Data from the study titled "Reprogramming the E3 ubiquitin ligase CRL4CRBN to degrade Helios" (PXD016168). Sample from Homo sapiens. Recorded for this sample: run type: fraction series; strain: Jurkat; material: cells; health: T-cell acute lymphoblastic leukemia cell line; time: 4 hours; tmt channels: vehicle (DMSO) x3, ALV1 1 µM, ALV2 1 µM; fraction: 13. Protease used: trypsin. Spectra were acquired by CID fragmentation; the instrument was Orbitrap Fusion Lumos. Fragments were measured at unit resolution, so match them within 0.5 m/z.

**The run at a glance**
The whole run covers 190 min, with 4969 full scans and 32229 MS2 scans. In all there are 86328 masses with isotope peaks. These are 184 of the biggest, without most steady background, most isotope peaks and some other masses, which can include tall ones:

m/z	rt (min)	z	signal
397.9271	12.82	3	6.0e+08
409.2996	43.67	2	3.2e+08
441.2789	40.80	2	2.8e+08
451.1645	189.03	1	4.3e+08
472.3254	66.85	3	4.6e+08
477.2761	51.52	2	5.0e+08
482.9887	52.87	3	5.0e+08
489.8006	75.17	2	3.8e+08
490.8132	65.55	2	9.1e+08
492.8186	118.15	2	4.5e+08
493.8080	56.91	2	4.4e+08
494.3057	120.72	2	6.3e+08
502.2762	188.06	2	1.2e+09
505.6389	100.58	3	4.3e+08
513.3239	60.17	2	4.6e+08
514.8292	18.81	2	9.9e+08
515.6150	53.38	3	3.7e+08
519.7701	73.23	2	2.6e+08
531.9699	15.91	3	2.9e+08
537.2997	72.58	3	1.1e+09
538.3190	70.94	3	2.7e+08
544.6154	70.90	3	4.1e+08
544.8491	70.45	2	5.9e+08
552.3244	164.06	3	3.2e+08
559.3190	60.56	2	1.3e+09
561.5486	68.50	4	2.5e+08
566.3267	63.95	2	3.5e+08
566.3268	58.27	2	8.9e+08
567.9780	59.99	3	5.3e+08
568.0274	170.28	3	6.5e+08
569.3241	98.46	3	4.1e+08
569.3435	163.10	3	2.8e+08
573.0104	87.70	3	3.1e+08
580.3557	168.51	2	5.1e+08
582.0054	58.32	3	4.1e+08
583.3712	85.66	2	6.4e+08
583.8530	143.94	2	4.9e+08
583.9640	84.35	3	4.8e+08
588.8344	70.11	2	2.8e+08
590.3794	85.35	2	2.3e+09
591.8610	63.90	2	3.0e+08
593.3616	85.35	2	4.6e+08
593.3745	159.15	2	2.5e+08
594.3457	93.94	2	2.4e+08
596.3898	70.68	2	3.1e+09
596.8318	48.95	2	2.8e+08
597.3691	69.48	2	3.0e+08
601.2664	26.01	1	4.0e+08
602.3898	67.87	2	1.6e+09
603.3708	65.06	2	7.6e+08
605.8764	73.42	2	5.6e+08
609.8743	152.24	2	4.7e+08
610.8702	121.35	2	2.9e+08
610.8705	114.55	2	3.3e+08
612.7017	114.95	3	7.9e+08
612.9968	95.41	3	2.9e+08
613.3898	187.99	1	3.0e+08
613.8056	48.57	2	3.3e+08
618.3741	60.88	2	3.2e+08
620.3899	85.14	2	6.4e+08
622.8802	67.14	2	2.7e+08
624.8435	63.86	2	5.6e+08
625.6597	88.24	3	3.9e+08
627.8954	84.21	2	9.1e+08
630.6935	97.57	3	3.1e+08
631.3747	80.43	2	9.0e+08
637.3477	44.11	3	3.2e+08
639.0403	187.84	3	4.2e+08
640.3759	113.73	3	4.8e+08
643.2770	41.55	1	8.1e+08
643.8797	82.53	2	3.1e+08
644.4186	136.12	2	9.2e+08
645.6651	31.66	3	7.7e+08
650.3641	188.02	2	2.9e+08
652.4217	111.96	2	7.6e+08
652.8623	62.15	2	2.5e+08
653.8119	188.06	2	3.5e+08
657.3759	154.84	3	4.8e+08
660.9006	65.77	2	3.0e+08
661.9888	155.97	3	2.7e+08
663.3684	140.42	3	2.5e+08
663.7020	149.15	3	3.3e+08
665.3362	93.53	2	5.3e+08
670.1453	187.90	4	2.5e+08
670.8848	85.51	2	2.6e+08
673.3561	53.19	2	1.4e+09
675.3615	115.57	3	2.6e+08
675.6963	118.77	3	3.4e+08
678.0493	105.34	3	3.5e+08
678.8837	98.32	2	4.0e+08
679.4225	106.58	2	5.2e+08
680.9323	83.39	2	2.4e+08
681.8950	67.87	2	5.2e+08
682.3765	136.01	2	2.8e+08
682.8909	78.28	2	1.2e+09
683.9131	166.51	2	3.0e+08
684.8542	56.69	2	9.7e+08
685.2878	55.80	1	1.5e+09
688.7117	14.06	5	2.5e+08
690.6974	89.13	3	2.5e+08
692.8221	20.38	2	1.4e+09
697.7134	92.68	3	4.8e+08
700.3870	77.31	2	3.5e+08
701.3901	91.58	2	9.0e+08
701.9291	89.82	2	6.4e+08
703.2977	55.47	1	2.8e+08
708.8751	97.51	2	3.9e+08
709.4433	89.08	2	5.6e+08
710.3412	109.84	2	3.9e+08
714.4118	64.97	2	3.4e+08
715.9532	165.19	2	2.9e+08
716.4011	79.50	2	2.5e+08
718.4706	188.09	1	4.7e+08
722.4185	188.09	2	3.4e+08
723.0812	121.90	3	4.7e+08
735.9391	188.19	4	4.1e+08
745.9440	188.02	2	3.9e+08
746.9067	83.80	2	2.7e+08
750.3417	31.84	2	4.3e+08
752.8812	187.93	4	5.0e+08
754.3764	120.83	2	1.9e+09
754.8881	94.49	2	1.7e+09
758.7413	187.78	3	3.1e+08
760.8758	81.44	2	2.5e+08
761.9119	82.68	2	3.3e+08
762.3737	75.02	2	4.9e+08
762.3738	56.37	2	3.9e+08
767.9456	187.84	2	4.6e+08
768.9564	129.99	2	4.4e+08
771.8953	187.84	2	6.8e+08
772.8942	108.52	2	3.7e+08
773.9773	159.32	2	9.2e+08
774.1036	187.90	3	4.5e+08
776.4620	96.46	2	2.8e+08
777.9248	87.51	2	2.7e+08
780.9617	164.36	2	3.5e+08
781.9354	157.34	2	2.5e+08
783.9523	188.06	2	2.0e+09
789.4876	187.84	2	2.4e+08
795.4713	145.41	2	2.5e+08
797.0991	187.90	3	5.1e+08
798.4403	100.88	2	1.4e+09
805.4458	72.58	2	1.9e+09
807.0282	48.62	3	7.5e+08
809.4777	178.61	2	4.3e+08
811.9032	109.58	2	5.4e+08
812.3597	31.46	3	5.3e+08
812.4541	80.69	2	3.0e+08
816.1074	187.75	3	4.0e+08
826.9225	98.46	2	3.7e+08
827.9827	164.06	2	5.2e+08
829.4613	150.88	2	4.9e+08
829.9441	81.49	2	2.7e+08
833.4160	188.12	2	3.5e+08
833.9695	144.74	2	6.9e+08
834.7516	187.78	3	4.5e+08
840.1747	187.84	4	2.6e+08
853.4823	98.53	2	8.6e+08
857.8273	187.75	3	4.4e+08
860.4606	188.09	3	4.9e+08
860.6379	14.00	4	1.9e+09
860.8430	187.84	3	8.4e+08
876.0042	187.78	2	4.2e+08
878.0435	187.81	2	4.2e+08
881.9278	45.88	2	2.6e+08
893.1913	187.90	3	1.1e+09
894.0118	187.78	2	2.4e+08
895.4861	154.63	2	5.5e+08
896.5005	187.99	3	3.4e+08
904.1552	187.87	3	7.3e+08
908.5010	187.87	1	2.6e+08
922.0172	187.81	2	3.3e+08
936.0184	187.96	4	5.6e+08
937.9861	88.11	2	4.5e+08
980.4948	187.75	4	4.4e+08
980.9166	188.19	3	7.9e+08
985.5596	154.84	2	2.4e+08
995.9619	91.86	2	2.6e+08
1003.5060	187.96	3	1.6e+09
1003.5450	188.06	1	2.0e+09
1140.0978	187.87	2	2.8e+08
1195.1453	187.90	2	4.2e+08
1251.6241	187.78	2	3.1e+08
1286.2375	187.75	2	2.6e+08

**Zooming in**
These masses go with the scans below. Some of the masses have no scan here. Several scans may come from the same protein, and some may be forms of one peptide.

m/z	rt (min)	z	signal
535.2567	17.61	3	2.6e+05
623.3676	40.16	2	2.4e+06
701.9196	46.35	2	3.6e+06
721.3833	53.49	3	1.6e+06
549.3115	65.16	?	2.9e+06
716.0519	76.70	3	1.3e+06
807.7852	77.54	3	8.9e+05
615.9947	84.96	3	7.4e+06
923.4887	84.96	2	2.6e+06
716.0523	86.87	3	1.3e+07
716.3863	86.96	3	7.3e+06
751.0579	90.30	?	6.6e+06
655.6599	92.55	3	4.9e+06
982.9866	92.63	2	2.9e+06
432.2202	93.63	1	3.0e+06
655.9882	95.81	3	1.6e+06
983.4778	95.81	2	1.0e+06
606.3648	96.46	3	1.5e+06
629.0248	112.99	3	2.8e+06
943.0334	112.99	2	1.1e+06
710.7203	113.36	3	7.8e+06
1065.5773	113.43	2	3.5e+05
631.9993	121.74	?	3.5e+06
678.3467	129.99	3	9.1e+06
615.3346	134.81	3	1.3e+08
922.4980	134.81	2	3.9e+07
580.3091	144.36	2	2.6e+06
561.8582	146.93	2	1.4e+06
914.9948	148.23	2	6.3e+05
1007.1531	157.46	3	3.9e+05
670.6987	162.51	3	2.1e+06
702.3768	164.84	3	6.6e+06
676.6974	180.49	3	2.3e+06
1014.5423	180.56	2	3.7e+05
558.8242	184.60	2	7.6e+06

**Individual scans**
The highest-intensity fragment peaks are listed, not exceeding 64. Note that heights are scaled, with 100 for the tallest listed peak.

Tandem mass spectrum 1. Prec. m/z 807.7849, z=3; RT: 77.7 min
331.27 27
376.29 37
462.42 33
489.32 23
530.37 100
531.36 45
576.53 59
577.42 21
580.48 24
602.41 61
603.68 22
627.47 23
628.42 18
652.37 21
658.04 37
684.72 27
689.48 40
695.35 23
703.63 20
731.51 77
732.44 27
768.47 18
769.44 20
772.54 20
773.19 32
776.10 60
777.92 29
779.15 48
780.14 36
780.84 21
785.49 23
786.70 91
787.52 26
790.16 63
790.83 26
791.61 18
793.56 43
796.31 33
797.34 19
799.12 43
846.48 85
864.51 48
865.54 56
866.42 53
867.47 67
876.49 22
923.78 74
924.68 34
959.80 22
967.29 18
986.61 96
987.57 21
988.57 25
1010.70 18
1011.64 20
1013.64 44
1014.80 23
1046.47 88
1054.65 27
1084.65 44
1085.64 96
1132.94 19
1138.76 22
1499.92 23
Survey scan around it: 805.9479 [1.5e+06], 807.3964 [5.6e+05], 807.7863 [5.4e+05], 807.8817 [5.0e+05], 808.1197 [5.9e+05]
Top hit: (tmt)-TPTTTPPETQQSPHLSLK(tmt)
Confidence: almost certain, 99%
Alternatives: none
Protein: Shugoshin 1 (SGO1, Q5FBB7)
What each peak is: 331.27 = b(1), 376.29 = y(1), 462.42 = y(6)²⁺, 489.32 = y(2), 576.53 = y(3), 577.42 = y(3) iso1, 684.72 = y(10)²⁺, 689.48 = y(4), 731.51 = b(5), 732.44 = b(5) iso1, 923.78 = y(6) or b(15)²⁺, 967.29 = b(16)²⁺, 988.57 = y(16)-H2O²⁺, 1010.70 = y(7), 1046.47 = y(17)²⁺, 1054.65 = b(8), 1138.76 = y(8)

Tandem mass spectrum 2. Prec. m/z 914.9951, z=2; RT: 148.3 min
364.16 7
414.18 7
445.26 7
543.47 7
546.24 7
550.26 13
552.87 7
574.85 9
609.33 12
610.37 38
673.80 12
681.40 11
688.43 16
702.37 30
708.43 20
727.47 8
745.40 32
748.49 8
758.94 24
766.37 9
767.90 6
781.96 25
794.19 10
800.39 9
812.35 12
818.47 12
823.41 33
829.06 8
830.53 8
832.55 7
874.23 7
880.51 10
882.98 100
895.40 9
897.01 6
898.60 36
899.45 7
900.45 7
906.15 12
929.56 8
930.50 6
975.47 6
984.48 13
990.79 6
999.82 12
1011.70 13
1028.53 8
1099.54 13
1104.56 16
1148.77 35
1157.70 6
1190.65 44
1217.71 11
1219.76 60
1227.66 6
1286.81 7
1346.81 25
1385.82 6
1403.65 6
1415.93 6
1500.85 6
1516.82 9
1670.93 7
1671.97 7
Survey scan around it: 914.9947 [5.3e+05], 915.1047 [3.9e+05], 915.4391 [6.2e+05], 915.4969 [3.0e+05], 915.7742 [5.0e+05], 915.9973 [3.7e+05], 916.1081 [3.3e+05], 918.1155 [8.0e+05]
Top hit: (tmt)-LLSQSGPVHAPVFTM(ox)
Confidence: almost certain, 99%
Alternatives: none
Protein: Spermatid perinuclear RNA-binding protein (STRBP, Q96SI9)
What each peak is: 414.18 = y(3), 543.47 = b(3), 574.85 = b(9)²⁺, 610.37 = y(5), 681.40 = y(6), 708.43 = b(12)²⁺, 781.96 = b(13)²⁺, 800.39 = y(7)-H2O, 818.47 = y(7), 832.55 = b(14)²⁺, 906.15 = precursor-H2O²⁺, 1011.70 = b(8), 1148.77 = b(9), 1219.76 = b(10), 1286.81 = y(12), 1415.93 = b(12)

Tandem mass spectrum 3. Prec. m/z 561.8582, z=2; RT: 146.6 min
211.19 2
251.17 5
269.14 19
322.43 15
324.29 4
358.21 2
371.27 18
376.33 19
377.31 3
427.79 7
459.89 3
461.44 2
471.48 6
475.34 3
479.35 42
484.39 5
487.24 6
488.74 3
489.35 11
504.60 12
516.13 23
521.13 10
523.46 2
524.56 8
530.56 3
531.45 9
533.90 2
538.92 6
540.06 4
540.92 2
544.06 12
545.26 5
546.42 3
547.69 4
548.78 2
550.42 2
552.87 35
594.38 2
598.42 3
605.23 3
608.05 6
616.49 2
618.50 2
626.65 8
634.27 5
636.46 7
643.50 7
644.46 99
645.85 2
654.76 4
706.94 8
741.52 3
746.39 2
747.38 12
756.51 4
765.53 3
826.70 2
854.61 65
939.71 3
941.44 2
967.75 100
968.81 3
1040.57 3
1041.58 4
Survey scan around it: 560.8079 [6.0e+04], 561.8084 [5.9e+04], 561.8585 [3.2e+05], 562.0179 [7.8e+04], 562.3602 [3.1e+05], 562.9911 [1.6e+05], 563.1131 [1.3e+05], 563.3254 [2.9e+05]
Top hit: (tmt)-STLIPILH
Confidence: almost certain, 98%
Alternatives: none
Protein: Sister chromatid cohesion protein PDS5 homolog A (PDS5A, Q29RF7)
What each peak is: 251.17 = y(2)-H2O, 269.14 = y(2), 479.35 = y(4), 531.45 = b(3), 552.87 = precursor-H2O²⁺, 616.49 = a(4), 644.46 = b(4), 741.52 = b(5), 854.61 = b(6), 939.71 = a(7), 967.75 = b(7), 968.81 = b(7) iso1

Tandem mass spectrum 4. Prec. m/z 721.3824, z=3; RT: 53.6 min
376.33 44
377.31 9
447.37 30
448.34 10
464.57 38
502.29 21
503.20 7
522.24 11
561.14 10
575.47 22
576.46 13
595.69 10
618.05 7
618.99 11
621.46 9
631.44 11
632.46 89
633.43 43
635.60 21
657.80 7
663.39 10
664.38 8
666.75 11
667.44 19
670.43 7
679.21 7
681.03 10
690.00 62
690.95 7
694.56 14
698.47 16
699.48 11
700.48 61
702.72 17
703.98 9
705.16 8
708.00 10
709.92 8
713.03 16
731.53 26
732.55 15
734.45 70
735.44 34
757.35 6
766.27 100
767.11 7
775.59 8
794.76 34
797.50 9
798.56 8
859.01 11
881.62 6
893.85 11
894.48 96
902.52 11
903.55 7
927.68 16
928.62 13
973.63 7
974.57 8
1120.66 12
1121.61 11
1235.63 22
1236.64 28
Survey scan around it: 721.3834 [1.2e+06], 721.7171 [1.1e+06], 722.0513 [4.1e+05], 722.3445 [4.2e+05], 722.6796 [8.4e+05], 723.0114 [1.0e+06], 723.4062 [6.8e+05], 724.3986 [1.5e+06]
Top hit: (tmt)-GM(ox)GTAAPAAM(ox)DPVVGQAK(tmt)
Confidence: almost certain, 99%
Alternatives: none
Protein: Nonsense-mediated mRNA decay factor SMG9 (SMG9, Q9H0W8)
What each peak is: 376.33 = y(1), 377.31 = y(1) iso1, 447.37 = y(2), 448.34 = y(2) iso1, 464.57 = y(7)²⁺, 561.14 = b(10)²⁺, 575.47 = y(3), 595.69 = y(9)²⁺, 632.46 = y(4), 633.43 = y(4) iso1, 663.39 = b(5), 666.75 = y(11)²⁺ or b(12)²⁺, 731.53 = y(5), 732.55 = y(5) iso1, 734.45 = b(6), 735.44 = b(6) iso1, 766.27 = b(14)²⁺, 794.76 = b(15)²⁺, 893.85 = b(17)²⁺, 902.52 = b(8), 903.55 = b(8) iso1, 927.68 = y(7), 973.63 = b(9), 1120.66 = b(10), 1235.63 = b(11)

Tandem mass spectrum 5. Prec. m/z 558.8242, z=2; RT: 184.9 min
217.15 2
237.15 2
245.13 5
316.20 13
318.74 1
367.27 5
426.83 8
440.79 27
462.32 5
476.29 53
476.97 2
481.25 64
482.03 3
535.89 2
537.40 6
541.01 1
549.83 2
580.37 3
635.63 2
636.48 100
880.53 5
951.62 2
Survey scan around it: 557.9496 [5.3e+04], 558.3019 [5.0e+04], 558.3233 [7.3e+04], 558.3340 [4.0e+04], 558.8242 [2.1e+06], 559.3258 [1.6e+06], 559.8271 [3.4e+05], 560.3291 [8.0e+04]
Top hit: (tmt)-HGLVPFAF
Confidence: almost certain, 99%
Alternatives: none
Protein: Serine/arginine-rich splicing factor 9 (SRSF9, Q13242)
What each peak is: 237.15 = y(2), 367.27 = b(1), 440.79 = b(6)²⁺, 476.29 = b(7)²⁺, 481.25 = y(4), 537.40 = b(3), 549.83 = precursor-H2O²⁺, 580.37 = y(5), 636.48 = b(4), 880.53 = b(6), 951.62 = b(7)

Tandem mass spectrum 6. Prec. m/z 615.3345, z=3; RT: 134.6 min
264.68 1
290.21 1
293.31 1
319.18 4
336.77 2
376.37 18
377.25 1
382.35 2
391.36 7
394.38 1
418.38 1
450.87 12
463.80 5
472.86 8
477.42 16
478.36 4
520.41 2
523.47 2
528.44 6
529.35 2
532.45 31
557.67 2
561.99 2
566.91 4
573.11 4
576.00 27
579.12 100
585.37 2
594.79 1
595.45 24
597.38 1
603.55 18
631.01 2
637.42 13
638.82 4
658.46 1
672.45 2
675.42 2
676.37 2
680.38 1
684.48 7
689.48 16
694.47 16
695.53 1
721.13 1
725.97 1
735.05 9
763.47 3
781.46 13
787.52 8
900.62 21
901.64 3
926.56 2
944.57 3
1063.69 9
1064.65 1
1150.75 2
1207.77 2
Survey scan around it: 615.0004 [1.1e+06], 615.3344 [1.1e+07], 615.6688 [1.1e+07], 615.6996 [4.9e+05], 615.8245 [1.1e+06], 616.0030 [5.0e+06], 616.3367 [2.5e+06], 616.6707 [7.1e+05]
Top hit: (tmt)-VSLEEIYSGC(cam)TK(tmt)
Confidence: almost certain, 99%
Alternatives: none
Protein: DnaJ homolog subfamily B member 1 (DNAJB1, P25685) (or a close relative)
What each peak is: 319.18 = y(3)²⁺, 376.37 = y(1), 377.25 = y(1) iso1, 391.36 = y(5)²⁺, 450.87 = b(6)²⁺, 463.80 = y(6)-H2O²⁺, 472.86 = y(6)²⁺, 477.42 = y(2), 478.36 = y(2) iso1, 532.45 = b(7)²⁺, 566.91 = b(8)-H2O²⁺, 576.00 = b(8)²⁺, 595.45 = b(9)-H2O²⁺, 637.42 = y(3), 675.42 = b(10)-H2O²⁺, 676.37 = y(4)-H2O, 684.48 = b(10)²⁺, 694.47 = y(4), 695.53 = y(4) iso1, 735.05 = b(11)²⁺, 763.47 = y(5)-H2O, 781.46 = y(5), 787.52 = b(5), 900.62 = b(6), 901.64 = b(6) iso1, 944.57 = y(6), 1063.69 = b(7), 1064.65 = b(7) iso1, 1150.75 = b(8), 1207.77 = b(9)

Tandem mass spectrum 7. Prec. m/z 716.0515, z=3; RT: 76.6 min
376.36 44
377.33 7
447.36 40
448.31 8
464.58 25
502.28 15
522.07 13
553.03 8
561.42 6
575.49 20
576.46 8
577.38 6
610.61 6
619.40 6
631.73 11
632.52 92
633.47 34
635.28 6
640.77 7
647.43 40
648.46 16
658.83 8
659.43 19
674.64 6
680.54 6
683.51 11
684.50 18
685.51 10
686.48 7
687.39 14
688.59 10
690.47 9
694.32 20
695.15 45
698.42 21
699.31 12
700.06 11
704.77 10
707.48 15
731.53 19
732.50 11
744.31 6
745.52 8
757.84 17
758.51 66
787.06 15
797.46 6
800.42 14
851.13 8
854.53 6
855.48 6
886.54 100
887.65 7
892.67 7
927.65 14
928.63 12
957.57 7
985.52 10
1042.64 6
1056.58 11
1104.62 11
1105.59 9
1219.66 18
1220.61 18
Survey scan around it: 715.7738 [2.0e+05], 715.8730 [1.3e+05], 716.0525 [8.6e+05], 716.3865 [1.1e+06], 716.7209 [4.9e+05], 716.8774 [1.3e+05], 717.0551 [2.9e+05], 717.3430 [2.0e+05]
Compared with scan 4, this peptide measures about 15.99 Da lighter. Recurring here: that scan's y(1), y(2), y(3), y(4), y(5), y(7) and y(7)²⁺. Shifted by that mass, divided by the ion's charge: scan 4's b(5) to 647.43, b(8) to 886.54, b(9) to 957.57, b(10) to 1104.62, b(10)²⁺ to 553.03.
Top hit: (tmt)-GMGTAAPAAM(ox)DPVVGQAK(tmt)
Confidence: almost certain, 99%
Alternatives: none
Protein: Nonsense-mediated mRNA decay factor SMG9 (SMG9, Q9H0W8)
What each peak is: 376.36 = y(1), 377.33 = y(1) iso1, 447.36 = y(2), 448.31 = y(2) iso1, 464.58 = y(7)²⁺, 522.07 = y(8)²⁺, 553.03 = b(10)²⁺, 575.49 = y(3), 610.61 = b(11)²⁺, 619.40 = a(5), 632.52 = y(4), 633.47 = y(4) iso1, 647.43 = b(5), 648.46 = b(5) iso1, 658.83 = b(12)²⁺, 690.47 = a(6), 731.53 = y(5), 732.50 = y(5) iso1, 757.84 = b(14)²⁺, 797.46 = b(7)-H2O, 886.54 = b(8), 887.65 = b(8) iso1, 927.65 = y(7), 957.57 = b(9), 1042.64 = y(8), 1104.62 = b(10), 1219.66 = b(11)

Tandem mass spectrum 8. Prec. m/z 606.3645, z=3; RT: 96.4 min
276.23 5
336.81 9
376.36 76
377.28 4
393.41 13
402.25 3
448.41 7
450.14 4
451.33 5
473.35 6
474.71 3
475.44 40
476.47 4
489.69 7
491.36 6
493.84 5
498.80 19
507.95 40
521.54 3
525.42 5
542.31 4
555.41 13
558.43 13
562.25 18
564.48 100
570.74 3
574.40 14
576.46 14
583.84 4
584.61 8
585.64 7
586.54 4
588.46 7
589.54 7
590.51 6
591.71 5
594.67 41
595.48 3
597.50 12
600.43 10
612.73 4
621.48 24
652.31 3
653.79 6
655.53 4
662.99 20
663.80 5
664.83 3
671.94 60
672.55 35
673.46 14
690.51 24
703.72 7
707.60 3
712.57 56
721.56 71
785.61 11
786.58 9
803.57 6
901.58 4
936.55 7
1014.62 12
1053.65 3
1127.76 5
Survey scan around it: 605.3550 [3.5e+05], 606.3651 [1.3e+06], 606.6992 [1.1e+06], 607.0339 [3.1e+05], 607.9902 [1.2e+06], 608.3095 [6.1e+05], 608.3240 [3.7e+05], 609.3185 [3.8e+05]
Top hit: DK(tmt)PTETLLNTVK(tmt)
Confidence: almost certain, 98%
Alternatives: none
Protein: Spermatid perinuclear RNA-binding protein (STRBP, Q96SI9)
What each peak is: 376.36 = y(1), 377.28 = y(1) iso1, 451.33 = b(6)²⁺, 473.35 = b(2), 475.44 = y(2), 476.47 = y(2) iso1, 498.80 = b(7)-H2O²⁺, 507.95 = b(7)²⁺, 542.31 = a(3), 555.41 = b(8)-H2O²⁺, 558.43 = y(3)-H2O, 564.48 = b(8)²⁺, 576.46 = y(3), 600.43 = precursor-H2O³⁺, 621.48 = b(9)²⁺, 662.99 = b(10)-H2O²⁺, 671.94 = b(10)²⁺, 690.51 = y(4), 712.57 = b(11)-H2O²⁺, 721.56 = b(11)²⁺, 785.61 = y(5)-H2O, 803.57 = y(5), 901.58 = b(6), 1014.62 = b(7), 1127.76 = b(8)

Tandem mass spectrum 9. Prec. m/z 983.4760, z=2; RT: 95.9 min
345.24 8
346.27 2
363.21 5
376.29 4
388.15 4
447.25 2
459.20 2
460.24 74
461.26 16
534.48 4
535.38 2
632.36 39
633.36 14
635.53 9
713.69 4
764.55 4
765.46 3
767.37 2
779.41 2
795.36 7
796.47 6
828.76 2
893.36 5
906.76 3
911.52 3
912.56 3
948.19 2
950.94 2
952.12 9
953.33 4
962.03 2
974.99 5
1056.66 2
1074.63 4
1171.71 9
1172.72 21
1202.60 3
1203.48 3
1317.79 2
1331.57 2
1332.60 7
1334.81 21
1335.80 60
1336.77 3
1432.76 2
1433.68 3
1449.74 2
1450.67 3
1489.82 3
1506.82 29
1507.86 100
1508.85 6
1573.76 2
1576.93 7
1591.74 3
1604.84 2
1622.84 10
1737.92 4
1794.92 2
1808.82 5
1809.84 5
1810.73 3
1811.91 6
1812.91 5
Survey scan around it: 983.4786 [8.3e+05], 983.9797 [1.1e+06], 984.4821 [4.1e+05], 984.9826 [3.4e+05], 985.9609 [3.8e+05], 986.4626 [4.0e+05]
Top hit: (tmt)-DN(deam)GDYPYFETSAK(tmt)
Confidence: almost certain, 98%
Alternatives: none
Protein: Ras-related protein Rab-9A (RAB9A, P51151)
What each peak is: 345.24 = b(1), 376.29 = y(1), 460.24 = b(2), 461.26 = b(2) iso1, 534.48 = y(3), 535.38 = y(3) iso1, 632.36 = b(4), 633.36 = b(4) iso1, 635.53 = y(4), 764.55 = y(5), 767.37 = a(5), 795.36 = b(5), 911.52 = y(6), 1056.66 = y(7)-H2O, 1074.63 = y(7), 1171.71 = y(8), 1202.60 = b(8), 1203.48 = b(8) iso1, 1331.57 = b(9), 1334.81 = y(9), 1449.74 = y(10), 1489.82 = y(11)-NH3, 1506.82 = y(11), 1573.76 = b(12)-NH3, 1604.84 = y(12)-NH3

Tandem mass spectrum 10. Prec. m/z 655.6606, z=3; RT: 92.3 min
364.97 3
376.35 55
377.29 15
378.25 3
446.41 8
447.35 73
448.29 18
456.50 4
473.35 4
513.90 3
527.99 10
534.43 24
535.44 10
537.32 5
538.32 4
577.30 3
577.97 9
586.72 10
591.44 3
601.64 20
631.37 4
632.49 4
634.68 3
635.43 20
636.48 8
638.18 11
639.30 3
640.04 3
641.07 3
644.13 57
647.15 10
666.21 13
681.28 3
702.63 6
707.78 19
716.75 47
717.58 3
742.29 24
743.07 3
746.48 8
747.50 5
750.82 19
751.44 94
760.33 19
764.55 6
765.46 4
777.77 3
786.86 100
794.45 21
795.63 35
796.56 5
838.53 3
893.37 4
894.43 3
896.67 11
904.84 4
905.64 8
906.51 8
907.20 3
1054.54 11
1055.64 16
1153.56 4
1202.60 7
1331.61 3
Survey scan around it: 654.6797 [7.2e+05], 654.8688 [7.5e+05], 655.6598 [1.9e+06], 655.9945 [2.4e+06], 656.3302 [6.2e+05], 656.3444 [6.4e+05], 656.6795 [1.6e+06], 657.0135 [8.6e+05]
Compared with scan 9, the neutral mass is about 0.98 Da lighter. The peaks in common include that scan's y(1), y(3), y(4) and y(5).
Top hit: (tmt)-DNGDYPYFETSAK(tmt)
Confidence: almost certain, 99%
Alternatives: none
Protein: Ras-related protein Rab-9A (RAB9A, P51151)
What each peak is: 376.35 = y(1), 377.29 = y(1) iso1, 446.41 = b(6)²⁺, 447.35 = y(2), 448.29 = y(2) iso1, 456.50 = y(6)²⁺, 527.99 = b(7)²⁺, 534.43 = y(3), 535.44 = y(3) iso1, 586.72 = y(8)²⁺, 601.64 = b(8)²⁺, 631.37 = b(4), 635.43 = y(4), 636.48 = y(4) iso1, 666.21 = b(9)²⁺, 716.75 = b(10)²⁺, 746.48 = y(5)-H2O, 750.82 = b(11)-H2O²⁺, 760.33 = b(11)²⁺, 764.55 = y(5), 794.45 = b(5), 795.63 = b(12)²⁺, 1054.54 = b(7)

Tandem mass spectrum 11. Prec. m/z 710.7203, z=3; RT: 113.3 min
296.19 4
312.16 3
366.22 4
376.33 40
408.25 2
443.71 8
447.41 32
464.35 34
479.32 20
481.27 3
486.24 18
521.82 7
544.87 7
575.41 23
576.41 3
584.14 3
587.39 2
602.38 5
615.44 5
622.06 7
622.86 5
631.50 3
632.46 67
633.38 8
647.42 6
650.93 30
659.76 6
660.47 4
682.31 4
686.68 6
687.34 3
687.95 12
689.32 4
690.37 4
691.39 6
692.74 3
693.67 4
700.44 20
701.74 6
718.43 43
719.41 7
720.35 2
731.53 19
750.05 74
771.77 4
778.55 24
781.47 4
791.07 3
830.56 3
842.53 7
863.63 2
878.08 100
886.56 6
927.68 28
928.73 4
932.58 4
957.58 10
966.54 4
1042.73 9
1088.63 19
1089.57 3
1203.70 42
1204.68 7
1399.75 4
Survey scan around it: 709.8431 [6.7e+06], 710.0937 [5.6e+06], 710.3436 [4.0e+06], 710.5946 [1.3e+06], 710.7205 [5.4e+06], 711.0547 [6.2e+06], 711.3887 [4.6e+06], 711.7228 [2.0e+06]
Compared with scan 7, the neutral mass is about 15.99 Da lighter. Shared peaks include that scan's y(1), y(2), y(3), y(4), y(5), y(7), y(7)²⁺ and y(8). Shifted by that mass, divided by the ion's charge: scan 7's b(10) to 1088.63, b(10)²⁺ to 544.87, b(11) to 1203.70, b(11)²⁺ to 602.38, b(12)²⁺ to 650.93.
Top hit: (tmt)-GMGTAAPAAMDPVVGQAK(tmt)
Confidence: almost certain, 99%
Alternatives: none
Protein: Nonsense-mediated mRNA decay factor SMG9 (SMG9, Q9H0W8)
What each peak is: 376.33 = y(1), 447.41 = y(2), 464.35 = y(7)²⁺, 479.32 = b(9)²⁺, 544.87 = b(10)²⁺, 575.41 = y(3), 587.39 = y(9)²⁺, 602.38 = b(11)²⁺, 615.44 = y(4)-NH3, 632.46 = y(4), 633.38 = y(4) iso1, 647.42 = b(5), 650.93 = b(12)²⁺, 691.39 = b(13)-H2O²⁺, 700.44 = b(6)-H2O or b(13)²⁺, 718.43 = b(6), 719.41 = b(6) iso1, 731.53 = y(5), 750.05 = b(14)²⁺, 830.56 = y(6), 842.53 = b(16)²⁺, 878.08 = b(17)²⁺, 886.56 = b(8), 927.68 = y(7), 928.73 = y(7) iso1, 957.58 = b(9), 1042.73 = y(8), 1088.63 = b(10), 1089.57 = b(10) iso1, 1203.70 = b(11), 1204.68 = b(11) iso1, 1399.75 = b(13)

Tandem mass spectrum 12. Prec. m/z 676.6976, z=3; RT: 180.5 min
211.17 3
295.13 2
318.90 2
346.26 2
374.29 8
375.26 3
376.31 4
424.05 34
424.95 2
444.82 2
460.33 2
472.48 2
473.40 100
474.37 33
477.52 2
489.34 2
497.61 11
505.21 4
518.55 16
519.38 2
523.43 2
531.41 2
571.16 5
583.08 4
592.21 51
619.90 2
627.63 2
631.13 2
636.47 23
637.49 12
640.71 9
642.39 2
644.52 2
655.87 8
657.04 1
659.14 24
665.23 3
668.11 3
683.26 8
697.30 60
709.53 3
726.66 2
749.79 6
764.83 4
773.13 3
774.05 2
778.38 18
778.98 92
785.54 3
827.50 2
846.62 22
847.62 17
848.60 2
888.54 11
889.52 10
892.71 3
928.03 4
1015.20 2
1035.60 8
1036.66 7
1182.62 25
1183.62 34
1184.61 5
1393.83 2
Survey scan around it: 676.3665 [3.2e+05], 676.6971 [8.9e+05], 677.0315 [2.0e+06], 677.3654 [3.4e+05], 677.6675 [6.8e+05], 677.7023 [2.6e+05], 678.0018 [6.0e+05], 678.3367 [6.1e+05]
Top hit: (tmt)-TLDDDVFM(ox)PLYPK(tmt)
Confidence: almost certain, 99%
Alternatives: none
Protein: PAX3- and PAX7-binding protein 1 (PAXBP1, Q9Y5B6)
What each peak is: 318.90 = y(3)²⁺, 376.31 = y(1), 424.05 = y(5)²⁺, 473.40 = y(2), 474.37 = y(2) iso1, 497.61 = y(6)²⁺, 518.55 = b(7)²⁺, 571.16 = y(7)²⁺, 583.08 = b(8)-H2O²⁺, 592.21 = b(8)²⁺, 636.47 = y(3), 637.49 = y(3) iso1, 640.71 = b(9)²⁺, 697.30 = b(10)²⁺, 778.38 = b(11)²⁺, 846.62 = y(5), 888.54 = b(6), 1035.60 = b(7), 1182.62 = b(8)

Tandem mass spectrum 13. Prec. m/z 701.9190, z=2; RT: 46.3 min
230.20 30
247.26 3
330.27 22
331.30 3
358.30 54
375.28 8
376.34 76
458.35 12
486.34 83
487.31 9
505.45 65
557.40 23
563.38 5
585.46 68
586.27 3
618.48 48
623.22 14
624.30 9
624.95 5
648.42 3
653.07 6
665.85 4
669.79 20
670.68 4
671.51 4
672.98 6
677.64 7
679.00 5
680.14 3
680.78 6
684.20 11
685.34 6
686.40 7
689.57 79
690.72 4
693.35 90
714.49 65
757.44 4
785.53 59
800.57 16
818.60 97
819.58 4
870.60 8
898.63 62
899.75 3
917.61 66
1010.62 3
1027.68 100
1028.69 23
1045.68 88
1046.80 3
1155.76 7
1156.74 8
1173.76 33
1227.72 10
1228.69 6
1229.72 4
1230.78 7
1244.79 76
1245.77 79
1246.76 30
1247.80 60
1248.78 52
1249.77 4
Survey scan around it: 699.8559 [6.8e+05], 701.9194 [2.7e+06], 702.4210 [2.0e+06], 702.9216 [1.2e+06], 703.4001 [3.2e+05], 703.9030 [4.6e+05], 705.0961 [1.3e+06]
Top hit: (tmt)-QQVEAIEK(tmt)
Confidence: almost certain, 99%
Alternatives: none
Protein: Coiled-coil domain-containing protein 91 (CCDC91, Q7Z6B0)
What each peak is: 330.27 = a(1), 358.30 = b(1), 376.34 = y(1), 458.35 = a(2), 486.34 = b(2), 487.31 = b(2) iso1, 505.45 = y(2), 557.40 = a(3), 585.46 = b(3), 586.27 = b(3) iso1, 618.48 = y(3), 671.51 = y(4)-H2O, 686.40 = a(4), 689.57 = y(4), 690.72 = y(4) iso1, 693.35 = precursor-H2O²⁺, 714.49 = b(4), 757.44 = a(5), 785.53 = b(5), 800.57 = y(5)-H2O, 818.60 = y(5), 819.58 = y(5) iso1, 870.60 = a(6), 898.63 = b(6), 917.61 = y(6), 1010.62 = b(7)-NH3, 1027.68 = b(7), 1045.68 = y(7), 1046.80 = y(7) iso1

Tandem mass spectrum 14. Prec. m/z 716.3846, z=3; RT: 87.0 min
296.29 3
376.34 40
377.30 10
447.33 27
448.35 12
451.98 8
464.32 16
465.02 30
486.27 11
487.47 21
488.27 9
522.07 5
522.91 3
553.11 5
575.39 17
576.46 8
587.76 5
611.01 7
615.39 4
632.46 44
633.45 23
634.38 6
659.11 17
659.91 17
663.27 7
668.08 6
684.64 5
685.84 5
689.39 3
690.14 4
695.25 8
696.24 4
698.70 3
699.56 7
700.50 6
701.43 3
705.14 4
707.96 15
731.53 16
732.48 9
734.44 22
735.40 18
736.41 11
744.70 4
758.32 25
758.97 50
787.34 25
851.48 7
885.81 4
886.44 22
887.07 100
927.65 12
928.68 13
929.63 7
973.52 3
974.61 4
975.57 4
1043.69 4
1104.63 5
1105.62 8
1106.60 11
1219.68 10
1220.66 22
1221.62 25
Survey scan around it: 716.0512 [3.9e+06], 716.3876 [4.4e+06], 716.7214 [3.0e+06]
Top hit: (tmt)-GM(ox)GTAAPAAMDPVVGQAK(tmt) picked at isotope +1
Confidence: almost certain, 98%
Alternatives: none
Protein: Nonsense-mediated mRNA decay factor SMG9 (SMG9, Q9H0W8)
What each peak is: 376.34 = y(1), 377.30 = y(1) iso1, 447.33 = y(2), 464.32 = y(7)²⁺, 487.47 = b(9)²⁺, 575.39 = y(3), 576.46 = y(3) iso1, 615.39 = y(4)-NH3, 632.46 = y(4), 633.45 = y(4) iso1, 659.11 = b(12)²⁺, 663.27 = b(5), 699.56 = b(13)-H2O²⁺, 731.53 = y(5), 732.48 = y(5) iso1, 734.44 = b(6), 758.32 = b(14)²⁺, 886.44 = b(17)²⁺, 927.65 = y(7), 973.52 = b(9), 1104.63 = b(10), 1219.68 = b(11)

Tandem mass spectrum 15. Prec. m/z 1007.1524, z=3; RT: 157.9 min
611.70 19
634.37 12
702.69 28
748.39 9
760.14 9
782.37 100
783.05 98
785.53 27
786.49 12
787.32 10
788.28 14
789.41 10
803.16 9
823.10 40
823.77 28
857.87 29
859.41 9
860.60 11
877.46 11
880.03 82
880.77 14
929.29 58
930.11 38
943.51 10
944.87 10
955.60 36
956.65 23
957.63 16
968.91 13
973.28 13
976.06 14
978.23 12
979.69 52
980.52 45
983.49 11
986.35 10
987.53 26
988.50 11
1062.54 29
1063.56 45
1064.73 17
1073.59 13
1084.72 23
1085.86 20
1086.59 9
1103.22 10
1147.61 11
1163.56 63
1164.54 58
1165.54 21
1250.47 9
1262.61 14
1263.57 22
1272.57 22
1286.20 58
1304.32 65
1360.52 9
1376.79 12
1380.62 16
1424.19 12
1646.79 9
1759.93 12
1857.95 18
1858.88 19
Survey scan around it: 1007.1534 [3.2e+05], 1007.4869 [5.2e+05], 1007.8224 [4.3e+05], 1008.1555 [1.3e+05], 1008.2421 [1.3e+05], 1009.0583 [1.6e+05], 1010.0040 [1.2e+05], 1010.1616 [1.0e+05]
Top hit: (tmt)-IAEEIGIEGSDDDALVTGEQDEELSR
Confidence: highly likely, 90%
Alternatives: none
Protein: PAX3- and PAX7-binding protein 1 (PAXBP1, Q9Y5B6)
What each peak is: 748.39 = y(6), 785.53 = b(5), 786.49 = b(5) iso1, 823.10 = b(14)²⁺, 859.41 = y(7)-NH3, 929.29 = b(16)²⁺, 955.60 = b(7), 956.65 = b(7) iso1, 968.91 = y(18)²⁺, 979.69 = b(17)²⁺, 987.53 = y(8)-H2O, 1062.54 = y(9), 1063.56 = b(19)-H2O²⁺, 1084.72 = b(8), 1085.86 = b(8) iso1, 1163.56 = y(10), 1164.54 = y(10) iso1, 1262.61 = y(11)

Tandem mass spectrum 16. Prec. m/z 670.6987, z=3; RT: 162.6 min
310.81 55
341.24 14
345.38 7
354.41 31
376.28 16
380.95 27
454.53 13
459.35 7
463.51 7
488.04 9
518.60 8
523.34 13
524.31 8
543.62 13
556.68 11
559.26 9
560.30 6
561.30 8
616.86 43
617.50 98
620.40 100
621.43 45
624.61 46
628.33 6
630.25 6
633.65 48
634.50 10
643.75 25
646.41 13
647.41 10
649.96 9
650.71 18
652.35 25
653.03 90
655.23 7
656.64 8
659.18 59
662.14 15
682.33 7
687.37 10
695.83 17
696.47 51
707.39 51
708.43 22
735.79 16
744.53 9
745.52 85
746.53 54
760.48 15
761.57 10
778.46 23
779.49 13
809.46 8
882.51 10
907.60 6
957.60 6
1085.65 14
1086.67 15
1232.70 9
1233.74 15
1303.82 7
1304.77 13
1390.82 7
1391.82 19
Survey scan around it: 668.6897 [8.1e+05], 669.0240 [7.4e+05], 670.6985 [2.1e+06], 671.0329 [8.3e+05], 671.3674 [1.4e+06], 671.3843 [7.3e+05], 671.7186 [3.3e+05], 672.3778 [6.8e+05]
Top hit: (tmt)-ISMLAPDQFASPM(ox)K(tmt)
Confidence: almost certain, 99%
Alternatives: none
Protein: Sister chromatid cohesion protein PDS5 homolog A (PDS5A, Q29RF7)
What each peak is: 310.81 = y(3)²⁺, 354.41 = y(4)²⁺, 376.28 = y(1), 463.51 = y(6)²⁺, 523.34 = y(2), 543.62 = b(8)²⁺, 561.30 = b(3), 616.86 = b(9)²⁺, 620.40 = y(3), 621.43 = y(3) iso1, 633.65 = y(9)²⁺, 646.41 = a(4), 652.35 = b(10)²⁺, 695.83 = b(11)²⁺, 707.39 = y(4), 708.43 = y(4) iso1, 744.53 = b(12)²⁺, 745.52 = b(5), 760.48 = y(5)-H2O, 778.46 = y(5), 779.49 = y(5) iso1, 907.60 = y(6)-H2O, 957.60 = b(7), 1085.65 = b(8), 1232.70 = b(9), 1303.82 = b(10), 1390.82 = b(11)

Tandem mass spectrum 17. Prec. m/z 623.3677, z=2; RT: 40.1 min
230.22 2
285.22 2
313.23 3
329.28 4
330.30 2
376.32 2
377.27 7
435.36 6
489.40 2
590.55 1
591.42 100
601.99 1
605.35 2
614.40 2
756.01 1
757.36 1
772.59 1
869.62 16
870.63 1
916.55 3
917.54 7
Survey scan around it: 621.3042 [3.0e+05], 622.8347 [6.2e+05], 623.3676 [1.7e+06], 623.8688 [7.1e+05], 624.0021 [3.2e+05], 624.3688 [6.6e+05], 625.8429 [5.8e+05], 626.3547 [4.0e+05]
Top hit: (tmt)-M(ox)PPGEIK(tmt)
Confidence: highly likely, 85%
Alternatives: none of these [less likely, 15%]
Protein: NADH dehydrogenase [ubiquinone] iron-sulfur protein 2, mitochondrial (NDUFS2, O75306)
What each peak is: 329.28 = y(4)-H2O²⁺, 376.32 = y(1), 377.27 = b(1), 435.36 = y(6)²⁺, 489.40 = y(2), 869.62 = y(6)

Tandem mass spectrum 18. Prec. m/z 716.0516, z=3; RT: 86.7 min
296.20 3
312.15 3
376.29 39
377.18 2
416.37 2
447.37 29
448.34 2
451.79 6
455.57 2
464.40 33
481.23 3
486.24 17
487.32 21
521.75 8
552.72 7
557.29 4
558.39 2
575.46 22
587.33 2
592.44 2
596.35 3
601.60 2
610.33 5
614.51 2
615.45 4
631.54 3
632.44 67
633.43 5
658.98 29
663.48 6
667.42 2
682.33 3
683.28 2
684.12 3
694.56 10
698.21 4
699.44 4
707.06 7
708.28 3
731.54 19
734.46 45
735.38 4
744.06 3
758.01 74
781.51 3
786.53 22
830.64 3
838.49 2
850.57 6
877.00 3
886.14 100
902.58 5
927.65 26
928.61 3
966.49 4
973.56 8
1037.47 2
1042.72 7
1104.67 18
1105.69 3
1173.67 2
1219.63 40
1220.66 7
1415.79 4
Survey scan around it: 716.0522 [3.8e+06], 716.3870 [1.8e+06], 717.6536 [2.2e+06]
The same precursor as scan 7, but 10 min later. A modification may sit on another residue here, which would move the fragments between the two sites. Shared peaks include scan 7's y(1), y(2), y(3), y(4), y(5), y(7), y(7)²⁺ and y(8).
Top hit: (tmt)-GM(ox)GTAAPAAMDPVVGQAK(tmt)
Confidence: almost certain, 99%
Alternatives: none
Protein: Nonsense-mediated mRNA decay factor SMG9 (SMG9, Q9H0W8)
What each peak is: 376.29 = y(1), 377.18 = y(1) iso1, 447.37 = y(2), 448.34 = y(2) iso1, 464.40 = y(7)²⁺, 487.32 = b(9)²⁺, 575.46 = y(3), 592.44 = b(4), 610.33 = b(11)²⁺, 615.45 = y(4)-NH3, 632.44 = y(4), 633.43 = y(4) iso1, 663.48 = b(5), 699.44 = b(13)-H2O²⁺, 707.06 = y(12)²⁺, 731.54 = y(5), 734.46 = b(6), 735.38 = b(6) iso1, 758.01 = b(14)²⁺, 786.53 = b(15)²⁺, 830.64 = y(6), 850.57 = b(16)²⁺, 877.00 = b(17)-H2O²⁺, 886.14 = b(17)²⁺, 902.58 = b(8), 927.65 = y(7), 928.61 = y(7) iso1, 973.56 = b(9), 1042.72 = y(8), 1104.67 = b(10), 1105.69 = b(10) iso1, 1173.67 = y(9), 1219.63 = b(11), 1220.66 = b(11) iso1, 1415.79 = b(13)

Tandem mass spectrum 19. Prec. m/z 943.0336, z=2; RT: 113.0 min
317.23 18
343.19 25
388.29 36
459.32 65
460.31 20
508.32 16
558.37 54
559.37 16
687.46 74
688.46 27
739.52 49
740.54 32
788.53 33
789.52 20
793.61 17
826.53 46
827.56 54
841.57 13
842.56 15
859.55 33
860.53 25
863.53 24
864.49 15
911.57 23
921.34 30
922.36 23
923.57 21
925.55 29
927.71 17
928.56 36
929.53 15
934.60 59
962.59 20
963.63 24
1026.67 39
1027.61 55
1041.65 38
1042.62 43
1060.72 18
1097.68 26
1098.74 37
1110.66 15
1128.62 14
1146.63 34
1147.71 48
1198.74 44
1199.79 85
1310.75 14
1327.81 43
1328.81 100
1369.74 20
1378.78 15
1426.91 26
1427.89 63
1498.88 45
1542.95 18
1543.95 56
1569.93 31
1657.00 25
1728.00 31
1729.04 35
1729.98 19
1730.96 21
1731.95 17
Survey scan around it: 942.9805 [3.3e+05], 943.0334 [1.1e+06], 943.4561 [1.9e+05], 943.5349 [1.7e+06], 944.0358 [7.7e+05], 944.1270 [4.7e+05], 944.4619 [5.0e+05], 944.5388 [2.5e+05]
Top hit: (tmt)-SAAVETASLSPSLVPAR
Confidence: almost certain, 99%
Alternatives: none
Protein: Protein CLEC16A (CLEC16A, Q2KHT3)
What each peak is: 317.23 = b(1), 343.19 = y(3), 388.29 = b(2), 459.32 = b(3), 460.31 = b(3) iso1, 558.37 = b(4), 559.37 = b(4) iso1, 687.46 = b(5), 688.46 = b(5) iso1, 739.52 = y(7), 788.53 = b(6), 789.52 = b(6) iso1, 826.53 = y(8), 841.57 = b(7)-H2O, 842.56 = b(7)-NH3, 859.55 = b(7), 928.56 = b(8)-H2O, 929.53 = b(8)-H2O iso1, 1026.67 = y(10), 1041.65 = b(9)-H2O, 1097.68 = y(11), 1128.62 = b(10)-H2O, 1146.63 = b(10), 1198.74 = y(12), 1310.75 = y(13)-NH3, 1327.81 = y(13), 1426.91 = y(14), 1542.95 = b(14)

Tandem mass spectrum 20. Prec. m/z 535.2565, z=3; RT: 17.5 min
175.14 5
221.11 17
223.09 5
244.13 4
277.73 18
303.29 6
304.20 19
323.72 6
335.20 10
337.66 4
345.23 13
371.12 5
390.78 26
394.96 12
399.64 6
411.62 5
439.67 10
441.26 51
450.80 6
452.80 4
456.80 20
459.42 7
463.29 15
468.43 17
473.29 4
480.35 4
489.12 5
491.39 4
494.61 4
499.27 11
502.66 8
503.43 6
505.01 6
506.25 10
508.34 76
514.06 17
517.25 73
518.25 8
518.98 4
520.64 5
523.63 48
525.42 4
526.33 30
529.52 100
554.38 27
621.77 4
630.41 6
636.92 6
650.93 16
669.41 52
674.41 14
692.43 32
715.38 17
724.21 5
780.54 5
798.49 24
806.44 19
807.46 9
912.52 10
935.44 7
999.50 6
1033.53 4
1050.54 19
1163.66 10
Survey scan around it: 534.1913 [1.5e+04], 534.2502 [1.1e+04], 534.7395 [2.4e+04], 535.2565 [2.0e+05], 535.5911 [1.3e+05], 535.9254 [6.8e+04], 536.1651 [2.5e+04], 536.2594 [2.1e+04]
Top hit: (tmt)-DYPSNEDLHER
Confidence: almost certain, 99%
Alternatives: none
Protein: Tuberin (TSC2, P49815)
What each peak is: 175.14 = y(1), 221.11 = y(3)²⁺, 277.73 = y(4)²⁺, 304.20 = y(2), 335.20 = y(5)²⁺, 345.23 = b(1), 390.78 = y(6)-H2O²⁺, 394.96 = b(5)-H2O²⁺, 441.26 = y(3), 456.80 = y(7)²⁺, 459.42 = b(6)-H2O²⁺, 468.43 = b(6)²⁺, 480.35 = a(2), 508.34 = b(2), 529.52 = precursor-H2O³⁺, 554.38 = y(4), 630.41 = y(10)²⁺, 650.93 = b(9)²⁺, 669.41 = y(5), 674.41 = b(4)-H2O, 692.43 = b(4), 715.38 = b(10)²⁺, 798.49 = y(6), 806.44 = b(5), 807.46 = b(5) iso1, 912.52 = y(7), 935.44 = b(6), 999.50 = y(8), 1033.53 = b(7)-NH3, 1050.54 = b(7), 1163.66 = b(8)

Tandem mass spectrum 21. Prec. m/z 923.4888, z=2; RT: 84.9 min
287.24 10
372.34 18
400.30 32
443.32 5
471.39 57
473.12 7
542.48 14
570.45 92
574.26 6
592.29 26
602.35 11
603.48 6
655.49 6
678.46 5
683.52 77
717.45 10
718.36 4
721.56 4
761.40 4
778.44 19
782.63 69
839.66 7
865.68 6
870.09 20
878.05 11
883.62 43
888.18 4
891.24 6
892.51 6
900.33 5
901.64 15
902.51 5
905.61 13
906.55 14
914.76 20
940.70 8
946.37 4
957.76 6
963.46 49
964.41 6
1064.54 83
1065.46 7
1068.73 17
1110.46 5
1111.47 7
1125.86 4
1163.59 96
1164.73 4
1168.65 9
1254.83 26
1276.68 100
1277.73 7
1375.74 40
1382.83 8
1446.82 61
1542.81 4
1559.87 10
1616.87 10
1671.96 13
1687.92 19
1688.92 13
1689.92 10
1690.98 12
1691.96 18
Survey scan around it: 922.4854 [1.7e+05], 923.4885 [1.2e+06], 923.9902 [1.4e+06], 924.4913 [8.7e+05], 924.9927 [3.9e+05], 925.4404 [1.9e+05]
Top hit: (tmt)-GIAVIVTGQGEQC(cam)ER
Confidence: almost certain, 99%
Alternatives: none
Protein: Spastin (SPAST, Q9UBP0)
What each peak is: 287.24 = b(1), 372.34 = a(2), 400.30 = b(2), 443.32 = a(3), 471.39 = b(3), 542.48 = a(4), 570.45 = b(4), 574.26 = y(4)-H2O, 592.29 = y(4), 655.49 = a(5), 683.52 = b(5), 721.56 = y(5), 761.40 = y(6)-NH3, 778.44 = y(6), 782.63 = b(6), 865.68 = b(7)-H2O, 883.62 = b(7), 906.55 = y(7), 914.76 = precursor-H2O²⁺, 940.70 = b(8), 946.37 = y(8)-NH3, 963.46 = y(8), 964.41 = y(8) iso1, 1064.54 = y(9), 1065.46 = y(9) iso1, 1068.73 = b(9), 1125.86 = b(10), 1163.59 = y(10), 1164.73 = y(10) iso1, 1254.83 = b(11), 1276.68 = y(11), 1277.73 = y(11) iso1, 1375.74 = y(12), 1382.83 = b(12), 1446.82 = y(13), 1559.87 = y(14), 1671.96 = b(14)

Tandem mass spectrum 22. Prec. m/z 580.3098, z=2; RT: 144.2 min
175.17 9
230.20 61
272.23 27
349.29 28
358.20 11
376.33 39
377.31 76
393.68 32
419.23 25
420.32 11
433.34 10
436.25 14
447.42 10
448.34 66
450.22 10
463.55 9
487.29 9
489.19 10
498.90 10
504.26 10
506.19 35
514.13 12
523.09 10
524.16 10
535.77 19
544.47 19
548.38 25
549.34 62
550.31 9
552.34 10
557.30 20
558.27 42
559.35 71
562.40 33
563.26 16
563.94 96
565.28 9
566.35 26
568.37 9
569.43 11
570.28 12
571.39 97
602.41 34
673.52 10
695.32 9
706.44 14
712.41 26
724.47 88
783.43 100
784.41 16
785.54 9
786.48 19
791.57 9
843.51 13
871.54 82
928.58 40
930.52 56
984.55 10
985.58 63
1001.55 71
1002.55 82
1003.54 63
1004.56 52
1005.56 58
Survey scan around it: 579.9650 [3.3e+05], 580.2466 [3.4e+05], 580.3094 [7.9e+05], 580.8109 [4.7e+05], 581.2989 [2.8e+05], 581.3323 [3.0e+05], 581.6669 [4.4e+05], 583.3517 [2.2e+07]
Top hit: (tmt)-FAEFFGGR
Confidence: almost certain, 98%
Alternatives: none
Protein: DnaJ homolog subfamily B member 1 (DNAJB1, P25685)
What each peak is: 175.17 = y(1), 272.23 = y(3)-NH3, 349.29 = a(1), 377.31 = b(1), 419.23 = y(4)-NH3, 436.25 = y(4), 448.34 = b(2), 549.34 = a(3), 559.35 = b(3)-H2O, 566.35 = y(5)-NH3, 571.39 = precursor-H2O²⁺, 706.44 = b(4)-H2O, 712.41 = y(6), 724.47 = b(4), 783.43 = y(7), 784.41 = y(7) iso1, 843.51 = a(5), 871.54 = b(5), 928.58 = b(6), 985.58 = b(7)

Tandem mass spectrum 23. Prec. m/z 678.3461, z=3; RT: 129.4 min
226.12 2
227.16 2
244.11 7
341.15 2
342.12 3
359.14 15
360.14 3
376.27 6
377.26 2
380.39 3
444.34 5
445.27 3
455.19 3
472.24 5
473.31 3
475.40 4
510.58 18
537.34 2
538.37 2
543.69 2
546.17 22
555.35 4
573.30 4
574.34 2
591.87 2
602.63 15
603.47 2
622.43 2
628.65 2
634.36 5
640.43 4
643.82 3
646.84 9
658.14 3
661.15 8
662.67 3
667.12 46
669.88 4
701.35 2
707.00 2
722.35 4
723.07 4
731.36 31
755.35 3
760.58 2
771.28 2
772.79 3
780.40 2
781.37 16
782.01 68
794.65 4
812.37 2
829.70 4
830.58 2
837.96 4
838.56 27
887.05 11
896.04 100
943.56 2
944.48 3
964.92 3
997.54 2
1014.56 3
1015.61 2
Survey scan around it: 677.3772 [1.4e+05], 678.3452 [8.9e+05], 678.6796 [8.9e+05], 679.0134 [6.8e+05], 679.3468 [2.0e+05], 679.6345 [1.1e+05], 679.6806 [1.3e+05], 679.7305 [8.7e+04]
Top hit: DQDLTQEIAMEHFVK(tmt)
Confidence: almost certain, 99%
Alternatives: none
Protein: A-kinase anchor protein 8-like (AKAP8L, Q9ULX6)
What each peak is: 244.11 = b(2), 342.12 = b(3)-NH3, 359.14 = b(3), 360.14 = b(3) iso1, 376.27 = y(1), 377.26 = y(1) iso1, 455.19 = b(4)-NH3, 472.24 = b(4), 475.40 = y(2), 510.58 = y(6)²⁺, 546.17 = y(7)²⁺, 555.35 = b(5)-H2O, 573.30 = b(5), 602.63 = y(8)²⁺, 622.43 = y(3), 667.12 = y(9)²⁺, 701.35 = b(6), 731.36 = y(10)²⁺, 781.37 = y(11)²⁺, 837.96 = y(12)²⁺, 943.56 = b(8), 1014.56 = b(9), 1015.61 = b(9) iso1

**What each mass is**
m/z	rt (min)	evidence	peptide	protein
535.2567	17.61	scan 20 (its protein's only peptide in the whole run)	(tmt)-DYPSNEDLHER	TSC2 (rests on one peptide)
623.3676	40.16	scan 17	(tmt)-M(ox)PPGEIK(tmt)	NDUFS2
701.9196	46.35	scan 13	(tmt)-QQVEAIEK(tmt)	CCDC91
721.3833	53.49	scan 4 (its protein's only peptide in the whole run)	(tmt)-GM(ox)GTAAPAAM(ox)DPVVGQAK(tmt)	SMG9 (rests on one peptide)
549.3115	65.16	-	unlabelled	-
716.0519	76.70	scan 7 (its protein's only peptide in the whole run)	(tmt)-GMGTAAPAAM(ox)DPVVGQAK(tmt)	SMG9 (rests on one peptide)
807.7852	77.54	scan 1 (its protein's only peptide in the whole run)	(tmt)-TPTTTPPETQQSPHLSLK(tmt)	SGO1 (rests on one peptide)
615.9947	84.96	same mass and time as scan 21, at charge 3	(tmt)-GIAVIVTGQGEQC(cam)ER	SPAST
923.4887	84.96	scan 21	(tmt)-GIAVIVTGQGEQC(cam)ER	SPAST
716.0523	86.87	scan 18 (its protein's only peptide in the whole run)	(tmt)-GM(ox)GTAAPAAMDPVVGQAK(tmt)	SMG9 (rests on one peptide)
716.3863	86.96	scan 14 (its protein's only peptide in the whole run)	(tmt)-GM(ox)GTAAPAAMDPVVGQAK(tmt) picked at isotope +1	SMG9 (rests on one peptide)
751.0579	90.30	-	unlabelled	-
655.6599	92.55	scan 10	(tmt)-DNGDYPYFETSAK(tmt)	RAB9A
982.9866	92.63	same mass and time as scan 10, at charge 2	(tmt)-DNGDYPYFETSAK(tmt)	RAB9A
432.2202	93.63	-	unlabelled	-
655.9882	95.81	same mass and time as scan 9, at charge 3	(tmt)-DN(deam)GDYPYFETSAK(tmt)	RAB9A
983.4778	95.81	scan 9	(tmt)-DN(deam)GDYPYFETSAK(tmt)	RAB9A
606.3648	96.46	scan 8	DK(tmt)PTETLLNTVK(tmt)	STRBP
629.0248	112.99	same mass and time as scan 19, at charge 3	(tmt)-SAAVETASLSPSLVPAR	CLEC16A
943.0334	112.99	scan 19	(tmt)-SAAVETASLSPSLVPAR	CLEC16A
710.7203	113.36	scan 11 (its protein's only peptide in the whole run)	(tmt)-GMGTAAPAAMDPVVGQAK(tmt)	SMG9 (rests on one peptide)
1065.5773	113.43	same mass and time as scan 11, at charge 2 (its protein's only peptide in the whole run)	(tmt)-GMGTAAPAAMDPVVGQAK(tmt)	SMG9 (rests on one peptide)
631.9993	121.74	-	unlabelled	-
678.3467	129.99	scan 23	DQDLTQEIAMEHFVK(tmt)	AKAP8L
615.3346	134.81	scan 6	(tmt)-VSLEEIYSGC(cam)TK(tmt)	DNAJB1 (or a close relative)
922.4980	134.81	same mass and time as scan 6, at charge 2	(tmt)-VSLEEIYSGC(cam)TK(tmt)	DNAJB1 (or a close relative)
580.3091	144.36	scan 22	(tmt)-FAEFFGGR	DNAJB1
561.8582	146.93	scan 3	(tmt)-STLIPILH	PDS5A
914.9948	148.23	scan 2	(tmt)-LLSQSGPVHAPVFTM(ox)	STRBP
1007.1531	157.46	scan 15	(tmt)-IAEEIGIEGSDDDALVTGEQDEELSR	PAXBP1
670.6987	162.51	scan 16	(tmt)-ISMLAPDQFASPM(ox)K(tmt)	PDS5A
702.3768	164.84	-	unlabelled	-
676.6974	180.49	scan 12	(tmt)-TLDDDVFM(ox)PLYPK(tmt)	PAXBP1
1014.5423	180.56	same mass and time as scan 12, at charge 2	(tmt)-TLDDDVFM(ox)PLYPK(tmt)	PAXBP1
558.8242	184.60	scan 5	(tmt)-HGLVPFAF	SRSF9

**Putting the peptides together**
- Scans 2 and 8: 2 peptides of Spermatid perinuclear RNA-binding protein (STRBP, Q96SI9). These scans cover residues 111-122 and 406-420 of its 672 residues.
- Scans 3 and 16: 2 peptides of Sister chromatid cohesion protein PDS5 homolog A (PDS5A, Q29RF7). These scans cover residues 718-725 and 783-796 of its 1337 residues.
- Scans 6 and 22: 2 peptides of DnaJ homolog subfamily B member 1 (DNAJB1, P25685). These scans cover residues 102-109 and 170-181 of its 340 residues. 1 of the peptides could also come from a close relative.
- Scans 12 and 15: 2 peptides of PAX3- and PAX7-binding protein 1 (PAXBP1, Q9Y5B6). These scans cover residues 286-311 and 743-755 of its 917 residues.